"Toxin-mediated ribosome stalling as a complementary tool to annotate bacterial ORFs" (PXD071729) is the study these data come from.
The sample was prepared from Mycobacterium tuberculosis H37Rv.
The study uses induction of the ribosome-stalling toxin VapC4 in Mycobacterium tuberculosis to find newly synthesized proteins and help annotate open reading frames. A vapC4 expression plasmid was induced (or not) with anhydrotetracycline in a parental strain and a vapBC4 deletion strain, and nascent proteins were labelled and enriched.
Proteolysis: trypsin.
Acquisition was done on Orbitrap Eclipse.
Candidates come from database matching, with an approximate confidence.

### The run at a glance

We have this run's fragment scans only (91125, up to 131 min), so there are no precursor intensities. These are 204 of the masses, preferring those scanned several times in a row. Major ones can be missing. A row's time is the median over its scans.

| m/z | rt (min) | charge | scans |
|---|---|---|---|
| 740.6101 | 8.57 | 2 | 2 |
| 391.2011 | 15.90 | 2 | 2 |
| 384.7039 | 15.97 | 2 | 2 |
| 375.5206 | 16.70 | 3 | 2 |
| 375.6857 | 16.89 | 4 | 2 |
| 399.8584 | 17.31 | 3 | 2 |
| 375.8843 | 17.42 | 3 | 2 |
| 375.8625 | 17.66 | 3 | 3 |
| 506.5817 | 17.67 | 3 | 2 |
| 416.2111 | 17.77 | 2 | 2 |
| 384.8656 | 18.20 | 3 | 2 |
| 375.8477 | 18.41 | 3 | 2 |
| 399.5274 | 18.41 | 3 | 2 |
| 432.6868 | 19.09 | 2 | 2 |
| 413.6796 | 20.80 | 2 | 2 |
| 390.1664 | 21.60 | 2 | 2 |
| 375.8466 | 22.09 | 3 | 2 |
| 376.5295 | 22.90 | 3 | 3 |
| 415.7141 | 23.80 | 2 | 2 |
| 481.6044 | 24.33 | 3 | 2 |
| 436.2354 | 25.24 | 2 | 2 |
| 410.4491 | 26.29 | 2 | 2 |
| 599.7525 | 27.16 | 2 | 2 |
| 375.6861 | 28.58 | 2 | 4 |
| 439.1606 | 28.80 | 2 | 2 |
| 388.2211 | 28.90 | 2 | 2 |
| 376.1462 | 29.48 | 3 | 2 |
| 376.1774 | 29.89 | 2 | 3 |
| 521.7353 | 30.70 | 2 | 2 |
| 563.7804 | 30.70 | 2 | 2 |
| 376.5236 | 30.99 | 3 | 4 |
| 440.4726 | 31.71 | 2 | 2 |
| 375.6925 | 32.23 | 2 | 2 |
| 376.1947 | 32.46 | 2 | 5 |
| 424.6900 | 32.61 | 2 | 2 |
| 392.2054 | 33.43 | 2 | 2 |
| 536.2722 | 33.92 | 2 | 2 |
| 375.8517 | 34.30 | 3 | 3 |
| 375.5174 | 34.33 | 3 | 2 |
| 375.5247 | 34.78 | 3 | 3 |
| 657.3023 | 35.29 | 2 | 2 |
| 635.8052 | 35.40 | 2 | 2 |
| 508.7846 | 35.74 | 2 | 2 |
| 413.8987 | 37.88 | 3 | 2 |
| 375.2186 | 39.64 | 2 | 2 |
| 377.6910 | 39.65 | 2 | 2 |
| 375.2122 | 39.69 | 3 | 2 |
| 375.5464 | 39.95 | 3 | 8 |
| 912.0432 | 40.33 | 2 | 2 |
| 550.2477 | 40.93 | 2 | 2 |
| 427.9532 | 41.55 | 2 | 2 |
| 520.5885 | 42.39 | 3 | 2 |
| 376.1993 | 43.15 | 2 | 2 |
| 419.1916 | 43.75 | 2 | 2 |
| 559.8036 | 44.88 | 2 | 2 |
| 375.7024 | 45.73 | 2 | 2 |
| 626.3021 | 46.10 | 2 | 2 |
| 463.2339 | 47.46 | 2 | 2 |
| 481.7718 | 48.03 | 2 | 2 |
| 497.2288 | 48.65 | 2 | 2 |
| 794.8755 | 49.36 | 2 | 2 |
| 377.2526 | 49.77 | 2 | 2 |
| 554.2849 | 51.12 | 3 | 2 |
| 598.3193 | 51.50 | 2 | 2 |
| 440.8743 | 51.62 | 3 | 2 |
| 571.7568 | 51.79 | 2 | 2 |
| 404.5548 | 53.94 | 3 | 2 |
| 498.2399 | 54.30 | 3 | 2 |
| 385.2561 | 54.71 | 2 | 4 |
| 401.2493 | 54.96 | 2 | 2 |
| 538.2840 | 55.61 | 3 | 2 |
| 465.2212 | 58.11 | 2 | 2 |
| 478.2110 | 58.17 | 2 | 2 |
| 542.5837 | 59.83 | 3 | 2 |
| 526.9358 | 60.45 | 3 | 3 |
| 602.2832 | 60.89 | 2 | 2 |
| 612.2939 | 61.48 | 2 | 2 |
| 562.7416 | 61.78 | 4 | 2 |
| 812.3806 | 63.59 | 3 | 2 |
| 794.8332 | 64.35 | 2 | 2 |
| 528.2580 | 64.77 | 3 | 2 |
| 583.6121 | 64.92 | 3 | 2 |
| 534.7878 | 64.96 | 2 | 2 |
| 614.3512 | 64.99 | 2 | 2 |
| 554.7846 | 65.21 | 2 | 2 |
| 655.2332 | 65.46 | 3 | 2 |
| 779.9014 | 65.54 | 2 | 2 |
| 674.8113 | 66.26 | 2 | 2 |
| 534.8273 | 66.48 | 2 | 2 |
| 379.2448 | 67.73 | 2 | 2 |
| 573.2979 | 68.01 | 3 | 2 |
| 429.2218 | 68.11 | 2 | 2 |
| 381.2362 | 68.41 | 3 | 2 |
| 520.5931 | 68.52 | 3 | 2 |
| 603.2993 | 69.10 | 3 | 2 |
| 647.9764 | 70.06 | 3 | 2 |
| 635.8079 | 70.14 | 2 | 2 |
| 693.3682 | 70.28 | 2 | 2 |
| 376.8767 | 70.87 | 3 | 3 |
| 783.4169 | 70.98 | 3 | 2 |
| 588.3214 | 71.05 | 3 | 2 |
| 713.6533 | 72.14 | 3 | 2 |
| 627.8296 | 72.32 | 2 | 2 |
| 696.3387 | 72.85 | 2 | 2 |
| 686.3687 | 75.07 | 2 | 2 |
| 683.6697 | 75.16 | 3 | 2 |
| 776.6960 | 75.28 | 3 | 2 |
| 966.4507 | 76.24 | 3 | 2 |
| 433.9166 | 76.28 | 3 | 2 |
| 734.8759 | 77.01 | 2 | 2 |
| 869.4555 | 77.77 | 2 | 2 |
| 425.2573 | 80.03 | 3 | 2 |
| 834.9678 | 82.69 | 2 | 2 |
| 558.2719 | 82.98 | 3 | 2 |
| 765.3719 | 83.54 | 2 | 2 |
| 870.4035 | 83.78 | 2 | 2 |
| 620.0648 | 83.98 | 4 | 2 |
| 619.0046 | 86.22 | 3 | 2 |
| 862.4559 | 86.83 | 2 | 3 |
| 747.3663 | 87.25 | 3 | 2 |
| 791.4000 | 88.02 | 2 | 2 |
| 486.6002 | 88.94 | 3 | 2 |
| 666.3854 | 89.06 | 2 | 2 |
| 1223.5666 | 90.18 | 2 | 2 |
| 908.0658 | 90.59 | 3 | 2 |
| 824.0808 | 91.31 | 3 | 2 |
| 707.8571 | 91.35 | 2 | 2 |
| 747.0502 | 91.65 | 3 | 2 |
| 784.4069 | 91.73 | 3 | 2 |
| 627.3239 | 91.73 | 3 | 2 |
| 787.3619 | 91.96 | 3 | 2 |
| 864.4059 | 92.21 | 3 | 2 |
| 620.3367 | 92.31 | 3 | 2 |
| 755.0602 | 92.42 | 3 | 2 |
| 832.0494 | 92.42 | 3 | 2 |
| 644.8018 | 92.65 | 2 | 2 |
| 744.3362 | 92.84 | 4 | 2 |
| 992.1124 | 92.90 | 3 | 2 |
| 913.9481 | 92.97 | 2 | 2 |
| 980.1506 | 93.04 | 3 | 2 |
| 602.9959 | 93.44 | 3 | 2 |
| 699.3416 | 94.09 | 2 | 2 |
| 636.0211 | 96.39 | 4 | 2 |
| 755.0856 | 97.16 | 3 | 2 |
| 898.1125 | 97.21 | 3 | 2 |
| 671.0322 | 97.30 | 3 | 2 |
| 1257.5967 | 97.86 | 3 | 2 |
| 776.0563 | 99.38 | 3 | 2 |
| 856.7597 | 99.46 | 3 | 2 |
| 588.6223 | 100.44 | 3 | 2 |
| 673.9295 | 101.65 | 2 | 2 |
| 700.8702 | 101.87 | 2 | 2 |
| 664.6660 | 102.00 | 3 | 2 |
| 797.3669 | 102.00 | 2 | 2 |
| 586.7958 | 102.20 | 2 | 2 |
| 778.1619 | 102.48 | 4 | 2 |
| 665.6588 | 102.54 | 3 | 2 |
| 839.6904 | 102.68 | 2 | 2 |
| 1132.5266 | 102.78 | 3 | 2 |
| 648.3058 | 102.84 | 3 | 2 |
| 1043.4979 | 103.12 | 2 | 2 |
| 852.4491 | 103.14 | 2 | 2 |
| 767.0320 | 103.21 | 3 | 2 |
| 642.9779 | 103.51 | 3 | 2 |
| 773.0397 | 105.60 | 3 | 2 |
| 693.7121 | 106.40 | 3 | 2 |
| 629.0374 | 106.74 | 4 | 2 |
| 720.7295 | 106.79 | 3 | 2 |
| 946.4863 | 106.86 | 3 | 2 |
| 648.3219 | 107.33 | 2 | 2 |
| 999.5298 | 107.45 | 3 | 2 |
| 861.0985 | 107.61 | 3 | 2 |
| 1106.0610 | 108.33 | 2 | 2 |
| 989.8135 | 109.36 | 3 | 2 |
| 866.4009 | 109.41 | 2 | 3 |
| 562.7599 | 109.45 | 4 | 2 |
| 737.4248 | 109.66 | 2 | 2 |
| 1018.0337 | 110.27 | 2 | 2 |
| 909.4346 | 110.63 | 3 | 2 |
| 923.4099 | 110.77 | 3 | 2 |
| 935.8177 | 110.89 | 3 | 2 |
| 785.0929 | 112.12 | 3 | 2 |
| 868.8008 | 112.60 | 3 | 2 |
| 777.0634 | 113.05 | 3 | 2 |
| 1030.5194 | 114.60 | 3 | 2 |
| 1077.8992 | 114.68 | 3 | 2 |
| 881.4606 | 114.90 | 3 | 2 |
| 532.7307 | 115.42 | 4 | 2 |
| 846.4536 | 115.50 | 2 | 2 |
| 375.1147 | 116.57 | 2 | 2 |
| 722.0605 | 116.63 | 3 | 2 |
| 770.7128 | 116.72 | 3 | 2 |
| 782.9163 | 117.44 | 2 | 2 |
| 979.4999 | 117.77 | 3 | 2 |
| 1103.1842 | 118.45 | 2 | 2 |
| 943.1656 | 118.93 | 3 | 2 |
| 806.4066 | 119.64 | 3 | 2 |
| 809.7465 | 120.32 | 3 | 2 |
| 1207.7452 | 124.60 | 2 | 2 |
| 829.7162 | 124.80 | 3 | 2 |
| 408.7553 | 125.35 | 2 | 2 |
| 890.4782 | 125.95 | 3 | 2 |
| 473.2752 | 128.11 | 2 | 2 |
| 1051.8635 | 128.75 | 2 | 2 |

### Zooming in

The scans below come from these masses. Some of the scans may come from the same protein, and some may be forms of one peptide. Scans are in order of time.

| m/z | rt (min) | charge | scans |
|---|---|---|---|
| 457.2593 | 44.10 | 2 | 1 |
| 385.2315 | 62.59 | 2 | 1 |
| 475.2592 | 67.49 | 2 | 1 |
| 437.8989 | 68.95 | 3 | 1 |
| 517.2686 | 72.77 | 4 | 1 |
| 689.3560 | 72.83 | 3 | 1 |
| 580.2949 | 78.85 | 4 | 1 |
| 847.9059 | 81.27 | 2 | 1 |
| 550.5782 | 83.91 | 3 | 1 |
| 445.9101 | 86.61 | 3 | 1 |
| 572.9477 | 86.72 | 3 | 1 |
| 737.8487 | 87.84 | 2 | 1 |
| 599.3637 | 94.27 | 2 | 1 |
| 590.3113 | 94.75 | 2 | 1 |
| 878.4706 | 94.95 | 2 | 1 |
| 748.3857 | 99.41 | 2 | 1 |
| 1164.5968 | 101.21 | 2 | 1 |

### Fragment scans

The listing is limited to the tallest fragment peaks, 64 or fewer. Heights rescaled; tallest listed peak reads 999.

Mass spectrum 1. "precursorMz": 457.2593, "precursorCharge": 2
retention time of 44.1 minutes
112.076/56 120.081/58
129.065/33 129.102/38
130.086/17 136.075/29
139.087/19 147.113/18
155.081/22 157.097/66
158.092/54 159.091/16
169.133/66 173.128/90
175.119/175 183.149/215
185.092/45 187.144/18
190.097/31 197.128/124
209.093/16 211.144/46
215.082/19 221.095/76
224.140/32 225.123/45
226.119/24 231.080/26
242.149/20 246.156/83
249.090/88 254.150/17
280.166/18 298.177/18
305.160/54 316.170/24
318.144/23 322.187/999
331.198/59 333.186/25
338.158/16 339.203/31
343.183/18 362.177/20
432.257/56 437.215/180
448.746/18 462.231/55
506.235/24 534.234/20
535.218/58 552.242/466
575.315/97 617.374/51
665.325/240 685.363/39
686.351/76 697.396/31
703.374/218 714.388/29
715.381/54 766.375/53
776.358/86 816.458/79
Annotated peaks: 175.119: y1 | 246.156: y2 | 462.231: y4 | 575.315: y5 | 703.374: y6 | 816.458: y7 | 211.144: b2 | 339.203: b3 | 158.092: y1-NH3 | 685.363: y6-H2O | 686.351: y6-NH3 | 343.183: y6-H2O++ | 183.149: a2 | 448.746: p-NH3++
Top candidate: PIQLSEAR
P(correct): 99%
From: Putative peptidoglycan hydrolase Rv2525c (Rv2525c, I6XEI5)

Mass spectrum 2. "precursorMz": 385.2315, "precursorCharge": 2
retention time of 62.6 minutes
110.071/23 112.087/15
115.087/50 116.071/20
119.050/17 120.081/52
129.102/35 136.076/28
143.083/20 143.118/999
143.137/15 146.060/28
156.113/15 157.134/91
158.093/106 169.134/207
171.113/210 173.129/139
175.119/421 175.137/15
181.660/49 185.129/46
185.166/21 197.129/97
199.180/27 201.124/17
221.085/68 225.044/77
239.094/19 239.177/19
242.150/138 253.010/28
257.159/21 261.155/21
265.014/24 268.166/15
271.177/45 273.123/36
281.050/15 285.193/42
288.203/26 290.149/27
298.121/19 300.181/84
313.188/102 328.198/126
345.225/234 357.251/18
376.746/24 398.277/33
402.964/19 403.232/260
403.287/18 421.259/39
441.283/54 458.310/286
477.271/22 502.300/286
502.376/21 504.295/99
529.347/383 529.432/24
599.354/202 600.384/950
Annotated peaks: 175.119: y1 | 290.149: y2 | 403.232: y3 | 502.300: y4 | 599.354: y5 | 300.181: y5++ | 171.113: b2 | 268.166: b3 | 158.093: y1-NH3 | 273.123: y2-NH3 | 143.118: a2 | 112.087: immonium R-NH3
Top candidate: GIPVLDR
P(correct): 98%
From: Conserved protein (Rv1118c, O06570)
Another precursor seems to contribute: GIAAIGIR/2 at m/z 385.75, with 242.150: b3 | 288.203: y2 | 313.188: b4 | 345.225: y3 | 458.310: y4 | 529.347: y5 | 600.384: y6

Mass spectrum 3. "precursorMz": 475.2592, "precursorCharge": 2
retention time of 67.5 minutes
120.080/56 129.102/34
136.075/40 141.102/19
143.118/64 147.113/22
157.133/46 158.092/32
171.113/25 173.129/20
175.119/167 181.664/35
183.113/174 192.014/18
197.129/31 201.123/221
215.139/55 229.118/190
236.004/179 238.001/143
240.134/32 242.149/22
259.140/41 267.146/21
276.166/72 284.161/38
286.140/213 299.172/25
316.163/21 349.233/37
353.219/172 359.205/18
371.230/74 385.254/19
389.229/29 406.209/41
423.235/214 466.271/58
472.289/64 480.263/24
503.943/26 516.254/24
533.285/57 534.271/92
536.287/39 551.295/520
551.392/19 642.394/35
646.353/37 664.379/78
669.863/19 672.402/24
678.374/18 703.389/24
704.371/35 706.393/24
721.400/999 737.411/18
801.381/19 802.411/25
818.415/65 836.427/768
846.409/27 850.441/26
Annotated peaks: 175.119: y1 | 276.166: y2 | 423.235: y3 | 551.295: y4 | 664.379: y5 | 721.400: y6 | 836.427: y7 | 229.118: b2 | 286.140: b3 | 158.092: y1-NH3 | 259.140: y2-NH3 | 406.209: y3-NH3 | 533.285: y4-H2O | 534.271: y4-NH3 | 267.146: y4-H2O++ | 703.389: y6-H2O | 704.371: y6-NH3 | 818.415: y7-H2O | 201.123: a2 | 143.118: GL-CO internal | 171.113: GL internal | 242.149: LQ internal | 299.172: GLQ internal | 120.080: immonium F
Top candidate: LDGLQFTR
P(correct): 99%
From: Conserved protein (Rv3099c, O05777)

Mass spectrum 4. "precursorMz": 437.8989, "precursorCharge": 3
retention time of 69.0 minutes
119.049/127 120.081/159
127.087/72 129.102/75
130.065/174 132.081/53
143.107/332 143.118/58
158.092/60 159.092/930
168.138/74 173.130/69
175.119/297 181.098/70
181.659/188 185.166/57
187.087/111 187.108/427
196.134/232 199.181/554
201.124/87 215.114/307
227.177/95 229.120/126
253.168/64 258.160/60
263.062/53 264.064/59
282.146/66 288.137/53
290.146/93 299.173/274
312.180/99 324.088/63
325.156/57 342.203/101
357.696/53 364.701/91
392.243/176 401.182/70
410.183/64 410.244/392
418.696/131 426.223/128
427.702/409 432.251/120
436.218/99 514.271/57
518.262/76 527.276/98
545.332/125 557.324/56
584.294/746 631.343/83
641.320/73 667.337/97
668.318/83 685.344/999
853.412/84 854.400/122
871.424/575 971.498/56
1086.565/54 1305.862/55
Annotated peaks: 175.119: y1 | 312.180: y2 | 426.223: y3 | 527.276: y4 | 584.294: y5 | 685.344: y6 | 871.424: y7 | 436.218: y7++ | 227.177: b2 | 342.203: b3 | 158.092: y1-NH3 | 667.337: y6-H2O | 668.318: y6-NH3 | 853.412: y7-H2O | 854.400: y7-NH3 | 427.702: y7-NH3++ | 199.181: a2 | 201.124: LD-CO internal | 229.120: LD internal | 288.137: WT internal | 401.182: DVW internal | 410.183: GTNH internal | 514.271: LDVW internal | 159.092: immonium W
Top candidate: LLDVWTGTNHR
P(correct): 99%
From: Conserved protein (Rv1118c, O06570)

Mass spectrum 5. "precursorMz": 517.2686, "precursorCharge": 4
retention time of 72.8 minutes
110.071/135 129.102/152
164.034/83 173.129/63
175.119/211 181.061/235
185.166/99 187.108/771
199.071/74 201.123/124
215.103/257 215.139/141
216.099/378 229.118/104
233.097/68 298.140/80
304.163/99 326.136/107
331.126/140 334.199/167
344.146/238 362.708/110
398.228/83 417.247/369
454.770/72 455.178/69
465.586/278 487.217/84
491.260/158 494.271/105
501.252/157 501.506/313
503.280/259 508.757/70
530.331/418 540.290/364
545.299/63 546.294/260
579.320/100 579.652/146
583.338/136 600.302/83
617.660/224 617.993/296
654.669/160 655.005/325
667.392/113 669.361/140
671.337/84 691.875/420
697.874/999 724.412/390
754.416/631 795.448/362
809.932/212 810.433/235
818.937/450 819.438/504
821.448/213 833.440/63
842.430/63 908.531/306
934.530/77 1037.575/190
Annotated peaks: 175.119: y1 | 304.163: y2 | 417.247: y3 | 530.331: y4 | 667.392: y5 | 334.199: y5++ | 724.412: y6 | 362.708: y6++ | 795.448: y7 | 398.228: y7++ | 908.531: y8 | 454.770: y8++ | 1037.575: y9 | 583.338: y10++ | 669.361: y12++ | 697.874: y13++ | 465.586: y13+++ | 754.416: y14++ | 503.280: y14+++ | 818.937: y15++ | 546.294: y15+++ | 579.320: y16+++ | 617.660: y17+++ | 216.099: b2 | 331.126: b3 | 809.932: y15-H2O++ | 199.071: b2-NH3 | 187.108: DV-CO internal | 201.123: VE-CO internal | 215.103: DV internal | 229.118: VE internal | 326.136: DVE-H2O internal | 344.146: DVE internal | 110.071: immonium H | 579.652: y16+++ 13C | 617.993: y17+++ 13C | 810.433: y15-H2O++ 13C | 819.438: y15++ 13C
Top candidate: SQDVELGGDKELAGHILER
P(correct): 99%
From: Conserved protein (Rv3099c, O05777)

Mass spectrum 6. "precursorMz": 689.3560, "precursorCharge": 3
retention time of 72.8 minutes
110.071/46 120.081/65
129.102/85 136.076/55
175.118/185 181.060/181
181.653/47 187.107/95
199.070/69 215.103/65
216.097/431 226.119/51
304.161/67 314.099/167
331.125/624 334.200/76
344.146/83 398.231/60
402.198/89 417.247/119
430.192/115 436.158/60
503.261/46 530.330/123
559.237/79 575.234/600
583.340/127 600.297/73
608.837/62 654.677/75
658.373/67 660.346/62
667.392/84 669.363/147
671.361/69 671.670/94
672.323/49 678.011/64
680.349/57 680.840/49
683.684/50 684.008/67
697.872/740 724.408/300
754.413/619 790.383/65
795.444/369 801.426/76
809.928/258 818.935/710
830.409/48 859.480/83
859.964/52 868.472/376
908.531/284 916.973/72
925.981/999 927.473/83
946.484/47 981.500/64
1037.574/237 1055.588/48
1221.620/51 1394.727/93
Same neutral mass as scan 5, at another charge and at about the same time. The peaks in common include that scan's y7++, y8, y9, y10++, y12++, y13++, y14++ and y15++.
Annotated peaks: 175.118: y1 | 304.161: y2 | 417.247: y3 | 530.330: y4 | 667.392: y5 | 334.200: y5++ | 724.408: y6 | 795.444: y7 | 398.231: y7++ | 908.531: y8 | 1037.574: y9 | 583.340: y10++ | 669.363: y12++ | 1394.727: y13 | 697.872: y13++ | 754.413: y14++ | 818.935: y15++ | 868.472: y16++ | 925.981: y17++ | 216.097: b2 | 331.125: b3 | 430.192: b4 | 559.237: b5 | 672.323: b6 | 946.484: b18++ | 660.346: y12-H2O++ | 809.928: y15-H2O++ | 859.480: y16-H2O++ | 859.964: y16-NH3++ | 916.973: y17-H2O++ | 981.500: y18-NH3++ | 199.070: b2-NH3 | 314.099: b3-NH3 | 402.198: a4 | 683.684: p-NH3+++ | 187.107: DV-CO internal | 215.103: DV internal | 344.146: DVE internal | 110.071: immonium H
Top candidate: SQDVELGGDKELAGHILER
P(correct): 99%
From: Conserved protein (Rv3099c, O05777)

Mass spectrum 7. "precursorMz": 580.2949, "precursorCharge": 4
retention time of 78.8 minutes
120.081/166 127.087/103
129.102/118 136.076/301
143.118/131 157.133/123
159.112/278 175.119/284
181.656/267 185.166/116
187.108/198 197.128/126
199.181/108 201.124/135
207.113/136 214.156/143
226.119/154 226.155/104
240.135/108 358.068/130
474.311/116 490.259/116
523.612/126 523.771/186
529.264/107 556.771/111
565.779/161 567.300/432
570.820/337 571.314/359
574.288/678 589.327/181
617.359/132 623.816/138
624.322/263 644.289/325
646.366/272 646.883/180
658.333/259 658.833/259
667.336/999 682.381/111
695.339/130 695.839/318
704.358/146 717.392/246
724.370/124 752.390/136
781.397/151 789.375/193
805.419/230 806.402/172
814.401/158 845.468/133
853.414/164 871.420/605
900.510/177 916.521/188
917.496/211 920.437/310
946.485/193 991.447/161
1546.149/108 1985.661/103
Annotated peaks: 175.119: y1 | 207.113: y3++ | 567.300: y5 | 805.419: y7 | 920.437: y8 | 574.288: y10++ | 623.816: y11++ | 667.336: y12++ | 752.390: y14++ | 529.264: b5 | 644.289: b6 | 814.401: b8 | 871.420: b9 | 565.779: y10-NH3++ | 658.333: y12-H2O++ | 658.833: y12-NH3++ | 853.414: b9-H2O | 159.112: SV-CO internal | 187.108: SV internal | 201.124: IS internal | 624.322: y11++ 13C
Top candidate: DGDKIDLGGISVNIDHTPGHTR isolated at M+1
P(correct): 99%
From: Uncharacterized protein Rv2581c (Rv2581c, P9WMW3)

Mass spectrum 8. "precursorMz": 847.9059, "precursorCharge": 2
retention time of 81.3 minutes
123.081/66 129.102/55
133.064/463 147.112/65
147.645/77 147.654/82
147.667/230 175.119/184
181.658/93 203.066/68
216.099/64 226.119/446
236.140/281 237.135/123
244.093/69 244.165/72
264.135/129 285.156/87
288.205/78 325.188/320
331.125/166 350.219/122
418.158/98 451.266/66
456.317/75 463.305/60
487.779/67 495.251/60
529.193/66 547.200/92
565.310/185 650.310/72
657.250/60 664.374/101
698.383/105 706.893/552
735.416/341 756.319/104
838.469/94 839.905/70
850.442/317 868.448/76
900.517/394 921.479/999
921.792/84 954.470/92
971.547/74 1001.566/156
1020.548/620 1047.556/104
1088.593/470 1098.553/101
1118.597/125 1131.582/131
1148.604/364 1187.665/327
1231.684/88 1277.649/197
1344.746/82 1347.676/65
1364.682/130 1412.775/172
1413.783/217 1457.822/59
Annotated peaks: 175.119: y1 | 288.205: y2 | 451.266: y3 | 565.310: y4 | 664.374: y5 | 735.416: y6 | 850.442: y7 | 921.479: y8 | 1020.548: y9 | 1148.604: y10 | 1277.649: y11 | 1364.682: y12 | 203.066: b2 | 331.125: b3 | 418.158: b4 | 547.200: b5 | 1131.582: y10-NH3 | 529.193: b5-H2O | 657.250: b6-H2O | 756.319: b7-H2O | 216.099: QS internal | 244.093: DQ internal | 285.156: AVN internal
Top candidate: SDQSEQVADAVNYLR
P(correct): 99%
From: Uncharacterized protein Rv2082 (Rv2082, Q10690)

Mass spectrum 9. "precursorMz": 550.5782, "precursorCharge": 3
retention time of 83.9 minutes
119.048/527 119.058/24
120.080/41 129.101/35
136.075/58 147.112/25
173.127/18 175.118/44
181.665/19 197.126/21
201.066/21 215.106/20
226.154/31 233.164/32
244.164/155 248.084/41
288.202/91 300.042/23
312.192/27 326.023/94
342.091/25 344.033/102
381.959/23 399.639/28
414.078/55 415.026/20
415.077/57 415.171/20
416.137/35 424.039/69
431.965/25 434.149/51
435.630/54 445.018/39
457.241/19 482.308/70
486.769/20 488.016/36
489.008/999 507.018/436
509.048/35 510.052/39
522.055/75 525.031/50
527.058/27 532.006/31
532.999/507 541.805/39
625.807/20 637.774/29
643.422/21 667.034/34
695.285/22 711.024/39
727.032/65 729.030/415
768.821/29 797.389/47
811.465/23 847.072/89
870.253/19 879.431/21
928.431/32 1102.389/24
Annotated peaks: 175.118: y1 | 288.202: y2 | 797.389: y6 | 928.431: y7 | 637.774: y9++ | 695.285: y10++ | 768.821: y11++ | 233.164: a2 | 120.080: immonium F
Top candidate: IFDC(cam)WMHEQDIR
P(correct): 90%
From: Conserved protein (Rv3099c, O05777)

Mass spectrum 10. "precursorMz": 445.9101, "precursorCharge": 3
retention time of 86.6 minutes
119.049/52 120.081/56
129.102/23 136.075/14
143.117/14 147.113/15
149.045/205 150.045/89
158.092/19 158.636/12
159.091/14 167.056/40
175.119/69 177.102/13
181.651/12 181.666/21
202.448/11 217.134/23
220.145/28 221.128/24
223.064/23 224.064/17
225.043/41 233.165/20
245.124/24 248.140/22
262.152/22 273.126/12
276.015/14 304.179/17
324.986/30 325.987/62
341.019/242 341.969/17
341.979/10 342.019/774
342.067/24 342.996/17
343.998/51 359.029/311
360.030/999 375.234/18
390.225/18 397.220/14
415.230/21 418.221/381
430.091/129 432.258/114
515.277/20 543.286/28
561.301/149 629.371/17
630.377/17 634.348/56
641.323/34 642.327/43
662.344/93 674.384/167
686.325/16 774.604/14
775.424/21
Annotated peaks: 175.119: y1 | 262.152: y2 | 375.234: y3 | 432.258: y4 | 561.301: y5 | 674.384: y6 | 304.179: b2 | 418.221: b3 | 515.277: b4 | 662.344: b5 | 775.424: b6 | 158.092: y1-NH3 | 245.124: y2-NH3 | 415.230: y4-NH3 | 543.286: y5-H2O | 390.225: a3 | 634.348: a5 | 120.081: immonium F
Top candidate: RFNPFLEGLSR
P(correct): 99%
From: Uncharacterized protein Rv2581c (Rv2581c, P9WMW3)

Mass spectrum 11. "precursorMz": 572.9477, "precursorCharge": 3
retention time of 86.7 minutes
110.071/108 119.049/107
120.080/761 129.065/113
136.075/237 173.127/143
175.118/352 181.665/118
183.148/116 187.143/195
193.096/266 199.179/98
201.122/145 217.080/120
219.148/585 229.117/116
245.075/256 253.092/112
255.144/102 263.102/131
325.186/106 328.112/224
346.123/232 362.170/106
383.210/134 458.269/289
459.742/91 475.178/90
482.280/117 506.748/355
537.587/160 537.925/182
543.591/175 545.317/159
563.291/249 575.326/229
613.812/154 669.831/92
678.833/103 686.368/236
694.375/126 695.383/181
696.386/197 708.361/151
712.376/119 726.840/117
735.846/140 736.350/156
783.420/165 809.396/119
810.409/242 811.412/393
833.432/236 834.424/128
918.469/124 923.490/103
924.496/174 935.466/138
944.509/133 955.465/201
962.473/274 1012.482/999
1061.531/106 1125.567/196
Annotated peaks: 175.118: y1 | 575.326: y4 | 712.376: y5 | 783.420: y6 | 955.465: y8 | 1012.482: y9 | 506.748: y9++ | 1125.567: y10 | 563.291: y10++ | 613.812: y11++ | 735.846: y13++ | 362.170: b3 | 694.375: y5-H2O | 383.210: y6-H2O++ | 726.840: y13-H2O++ | 219.148: a2 | 217.080: DE-CO internal | 245.075: DE internal | 263.102: FD internal | 328.112: DET-H2O internal | 346.123: DET internal | 110.071: immonium H | 120.080: immonium F | 736.350: y13++ 13C
Top candidate: VFDETIGGDAHTWLR
P(correct): 99%
From: Uncharacterized protein Rv2082 (Rv2082, Q10690)
Another precursor seems to contribute: AGADGVDAVEFGFVAHR/3 at m/z 573.28, with 129.065: b2 | 482.280: y4 | 686.368: y6 | 833.432: y7 | 962.473: y8

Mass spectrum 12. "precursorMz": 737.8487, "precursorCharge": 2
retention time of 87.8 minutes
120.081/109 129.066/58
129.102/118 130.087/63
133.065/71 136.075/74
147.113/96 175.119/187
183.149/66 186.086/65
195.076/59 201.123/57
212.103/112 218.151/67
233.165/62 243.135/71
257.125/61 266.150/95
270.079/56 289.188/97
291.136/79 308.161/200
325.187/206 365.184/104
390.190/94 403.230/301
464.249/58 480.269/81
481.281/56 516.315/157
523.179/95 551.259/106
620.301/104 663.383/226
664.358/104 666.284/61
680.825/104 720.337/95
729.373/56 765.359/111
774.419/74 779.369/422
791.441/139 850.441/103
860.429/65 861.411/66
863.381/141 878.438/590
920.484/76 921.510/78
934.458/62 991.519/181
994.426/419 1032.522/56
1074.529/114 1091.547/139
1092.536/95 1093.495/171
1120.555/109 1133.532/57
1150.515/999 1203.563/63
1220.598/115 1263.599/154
Annotated peaks: 175.119: y1 | 620.301: y4 | 863.381: y6 | 994.426: y7 | 1093.495: y8 | 1150.515: y9 | 1263.599: y10 | 680.825: y11++ | 212.103: b2 | 325.187: b3 | 481.281: b5 | 195.076: b2-NH3 | 308.161: b3-NH3 | 365.184: b4-NH3 | 464.249: b5-NH3
Top candidate: NPIGVMNEC(cam)WVR
P(correct): 99%
From: Conserved protein (Rv3099c, O05777)
Another precursor seems to contribute: LGEHNIDVLEGNEQFINAAK/3 at m/z 737.71, with 147.113: y1 | 218.151: y2 | 289.188: y3 | 403.230: y4 | 516.315: y5 | 551.259: b5 | 663.383: y6 | 779.369: b7 | 791.441: y7 | 878.438: b8 | 920.484: y8 | 991.519: b9 | 1091.547: y10 | 1220.598: y11

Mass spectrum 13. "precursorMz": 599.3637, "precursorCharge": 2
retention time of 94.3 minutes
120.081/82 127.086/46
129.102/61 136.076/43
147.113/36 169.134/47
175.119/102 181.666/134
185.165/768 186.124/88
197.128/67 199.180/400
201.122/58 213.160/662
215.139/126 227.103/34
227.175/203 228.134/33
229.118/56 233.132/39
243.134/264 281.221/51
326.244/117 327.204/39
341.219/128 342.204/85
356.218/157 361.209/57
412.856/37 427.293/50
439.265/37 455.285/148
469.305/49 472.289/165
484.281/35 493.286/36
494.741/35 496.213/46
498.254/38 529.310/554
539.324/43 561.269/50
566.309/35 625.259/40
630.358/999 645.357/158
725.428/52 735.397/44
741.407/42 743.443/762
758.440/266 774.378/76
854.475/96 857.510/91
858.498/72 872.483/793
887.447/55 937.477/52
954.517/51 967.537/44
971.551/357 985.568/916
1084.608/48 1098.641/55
Annotated peaks: 175.119: y1 | 472.289: y4 | 529.310: y5 | 630.358: y6 | 743.443: y7 | 872.483: y8 | 985.568: y9 | 493.286: y9++ | 213.160: b2 | 326.244: b3 | 455.285: b4 | 725.428: y7-H2O | 854.475: y8-H2O | 484.281: y9-H2O++ | 185.165: a2 | 427.293: a4 | 197.128: LT-H2O internal | 199.180: LL-CO internal | 201.122: LS internal | 215.139: LT internal | 227.175: LL internal | 243.134: LE internal | 356.218: LLE internal | 469.305: LLEL internal
Top candidate: VLLELTGPLSR
P(correct): 99%
From: Conserved protein (Rv3099c, O05777)

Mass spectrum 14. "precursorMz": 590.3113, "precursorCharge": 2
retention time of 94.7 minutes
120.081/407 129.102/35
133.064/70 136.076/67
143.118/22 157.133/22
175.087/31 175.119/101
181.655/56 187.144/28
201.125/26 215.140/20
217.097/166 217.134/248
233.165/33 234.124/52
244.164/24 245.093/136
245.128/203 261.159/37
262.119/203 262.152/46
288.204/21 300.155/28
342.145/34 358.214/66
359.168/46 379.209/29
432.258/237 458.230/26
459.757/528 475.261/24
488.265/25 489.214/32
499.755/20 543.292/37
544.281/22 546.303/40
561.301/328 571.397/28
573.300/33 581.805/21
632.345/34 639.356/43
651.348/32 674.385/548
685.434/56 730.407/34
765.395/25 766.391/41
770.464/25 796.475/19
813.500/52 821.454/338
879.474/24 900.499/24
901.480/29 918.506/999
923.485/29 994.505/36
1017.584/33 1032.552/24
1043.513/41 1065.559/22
Compared with scan 10, this peptide measures about 156.10 Da lighter. Shared peaks include scan 10's y1, y2, y4, y5 and y6. Shifted by that mass: that scan's b3 to 262.119 (b2 here), b4 to 359.168 (b3 here).
Annotated peaks: 175.119: y1 | 262.152: y2 | 432.258: y4 | 561.301: y5 | 674.385: y6 | 821.454: y7 | 918.506: y8 | 459.757: y8++ | 1032.552: y9 | 262.119: b2 | 359.168: b3 | 245.128: y2-NH3 | 543.292: y5-H2O | 900.499: y8-H2O | 901.480: y8-NH3 | 245.093: b2-NH3 | 342.145: b3-NH3 | 489.214: b4-NH3 | 234.124: a2 | 581.805: p-NH3++ | 201.125: LS internal | 233.165: FL-CO internal | 261.159: FL internal | 300.155: LEG internal | 358.214: PFL internal | 544.281: PFLEG internal | 120.081: immonium F
Top candidate: FNPFLEGLSR
P(correct): 99%
From: Uncharacterized protein Rv2581c (Rv2581c, P9WMW3)

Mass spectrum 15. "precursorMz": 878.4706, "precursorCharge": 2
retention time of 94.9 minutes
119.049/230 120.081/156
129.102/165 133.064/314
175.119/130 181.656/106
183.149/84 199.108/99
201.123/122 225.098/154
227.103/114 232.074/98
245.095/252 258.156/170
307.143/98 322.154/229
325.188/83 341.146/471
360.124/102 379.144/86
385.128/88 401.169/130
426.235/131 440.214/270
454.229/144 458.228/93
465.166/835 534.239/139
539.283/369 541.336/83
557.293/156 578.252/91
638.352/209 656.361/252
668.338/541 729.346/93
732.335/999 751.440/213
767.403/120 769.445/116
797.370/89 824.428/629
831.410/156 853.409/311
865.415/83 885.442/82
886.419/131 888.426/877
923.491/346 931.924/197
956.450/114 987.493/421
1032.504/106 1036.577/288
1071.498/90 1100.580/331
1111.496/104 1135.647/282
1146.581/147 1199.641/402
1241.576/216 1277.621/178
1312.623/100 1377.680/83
Annotated peaks: 175.119: y1 | 322.154: y2 | 534.239: y4 | 732.335: y6 | 831.410: y7 | 888.426: y8 | 987.493: y9 | 1100.580: y10 | 1199.641: y11 | 458.228: b5 | 557.293: b6 | 656.361: b7 | 769.445: b8 | 258.156: y2-CH4SO | 668.338: y6-CH4SO | 767.403: y7-CH4SO | 824.428: y8-CH4SO | 923.491: y9-CH4SO | 1036.577: y10-CH4SO | 1135.647: y11-CH4SO | 440.214: b5-H2O | 539.283: b6-H2O | 638.352: b7-H2O | 751.440: b8-H2O | 201.123: a2 | 360.124: PDM(ox) internal
Top candidate: DLAGTVVLVGVPTPDM(ox)R
P(correct): 99%
From: S-nitrosomycothiol reductase MscR (mscR, O53533)

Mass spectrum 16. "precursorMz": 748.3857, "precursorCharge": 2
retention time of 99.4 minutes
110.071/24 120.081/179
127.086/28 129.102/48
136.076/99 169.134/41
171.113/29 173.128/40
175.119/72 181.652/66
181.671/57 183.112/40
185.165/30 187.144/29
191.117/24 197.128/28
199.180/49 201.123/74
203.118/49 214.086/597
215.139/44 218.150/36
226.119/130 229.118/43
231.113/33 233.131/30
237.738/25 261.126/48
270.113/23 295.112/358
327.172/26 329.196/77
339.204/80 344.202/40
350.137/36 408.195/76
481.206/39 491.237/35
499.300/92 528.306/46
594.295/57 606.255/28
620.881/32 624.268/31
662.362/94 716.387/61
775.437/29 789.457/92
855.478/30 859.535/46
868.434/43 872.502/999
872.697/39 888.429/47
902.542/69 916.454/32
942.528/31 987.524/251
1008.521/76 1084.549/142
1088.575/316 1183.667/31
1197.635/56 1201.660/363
Annotated peaks: 175.119: y1 | 329.196: y3 | 499.300: y5 | 662.362: y6 | 775.437: y7 | 872.502: y8 | 987.524: y9 | 1088.575: y10 | 1201.660: y11 | 295.112: b2 | 408.195: b3 | 624.268: b5 | 855.478: y8-NH3 | 231.113: b2-CH4SO | 491.237: b4-H2O | 606.255: b5-H2O | 716.387: p-CH4SO++ | 171.113: GL internal | 187.144: LT-CO internal | 197.128: LT-H2O internal | 215.139: LT internal | 233.131: M(ox)L-CO internal | 261.126: M(ox)L internal | 120.081: immonium F | 136.076: immonium Y
Top candidate: FM(ox)LTDPIYGLGPR
P(correct): 99%
From: Uncharacterized protein Rv2581c (Rv2581c, P9WMW3)

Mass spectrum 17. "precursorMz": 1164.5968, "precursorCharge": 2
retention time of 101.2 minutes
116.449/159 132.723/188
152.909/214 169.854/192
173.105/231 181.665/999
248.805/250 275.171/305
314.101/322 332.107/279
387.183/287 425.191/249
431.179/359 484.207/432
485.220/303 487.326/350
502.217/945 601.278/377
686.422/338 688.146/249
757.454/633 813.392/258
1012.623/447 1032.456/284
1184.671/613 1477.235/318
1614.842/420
Annotated peaks: 275.171: y3 | 487.326: y5 | 686.422: y8 | 757.454: y9 | 1012.623: y12 | 1184.671: y14 | 1614.842: y19 | 332.107: b3 | 431.179: b4 | 502.217: b5 | 601.278: b6 | 314.101: b3-H2O | 484.207: b5-H2O
Top candidate: DDTVAVIGC(cam)GGVGDAAIAGAALVGAK
P(correct): 90%
From: S-nitrosomycothiol reductase MscR (mscR, O53533)

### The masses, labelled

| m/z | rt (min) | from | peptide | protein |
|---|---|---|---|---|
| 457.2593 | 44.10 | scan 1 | PIQLSEAR | Rv2525c |
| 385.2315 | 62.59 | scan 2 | GIPVLDR | Conserved protein (O06570) |
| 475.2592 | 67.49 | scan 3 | LDGLQFTR | Conserved protein (O05777) |
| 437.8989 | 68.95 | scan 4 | LLDVWTGTNHR | Conserved protein (O06570) |
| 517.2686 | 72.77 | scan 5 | SQDVELGGDKELAGHILER | Conserved protein (O05777) |
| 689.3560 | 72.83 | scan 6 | SQDVELGGDKELAGHILER | Conserved protein (O05777) |
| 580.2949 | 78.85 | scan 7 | DGDKIDLGGISVNIDHTPGHTR isolated at M+1 | Rv2581c |
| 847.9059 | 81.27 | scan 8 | SDQSEQVADAVNYLR | Rv2082 |
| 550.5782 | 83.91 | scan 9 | IFDC(cam)WMHEQDIR | Conserved protein (O05777) |
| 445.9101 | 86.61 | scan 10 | RFNPFLEGLSR | Rv2581c |
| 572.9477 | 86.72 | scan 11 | VFDETIGGDAHTWLR | Rv2082 |
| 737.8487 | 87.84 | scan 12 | NPIGVMNEC(cam)WVR | Conserved protein (O05777) |
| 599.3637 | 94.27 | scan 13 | VLLELTGPLSR | Conserved protein (O05777) |
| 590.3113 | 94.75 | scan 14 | FNPFLEGLSR | Rv2581c |
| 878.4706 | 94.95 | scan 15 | DLAGTVVLVGVPTPDM(ox)R | mscR |
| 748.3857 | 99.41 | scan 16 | FM(ox)LTDPIYGLGPR | Rv2581c |
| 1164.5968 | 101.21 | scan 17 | DDTVAVIGC(cam)GGVGDAAIAGAALVGAK | mscR |

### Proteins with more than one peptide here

- Scans 2 and 4: 2 peptides of Conserved protein (Rv1118c, O06570). These scans cover residues 120-130 and 205-211 of its 286 residues.
- Scans 3, 5, 6, 9, 12 and 13: 5 peptides of Conserved protein (Rv3099c, O05777). These scans cover residues 84-95, 149-160, 204-214, 241-248 and 260-278 of its 283 residues.
- Scans 7, 10, 14 and 16: 4 peptides of Uncharacterized protein Rv2581c (Rv2581c, P9WMW3). These scans cover residues 85-97, 119-140 and 214-224 of its 224 residues.
- Scans 8 and 11: 2 peptides of Uncharacterized protein Rv2082 (Rv2082, Q10690). These scans cover residues 87-101 and 161-175 of its 721 residues.
- Scans 15 and 17: 2 peptides of S-nitrosomycothiol reductase MscR (mscR, O53533). These scans cover residues 180-205 and 270-286 of its 361 residues.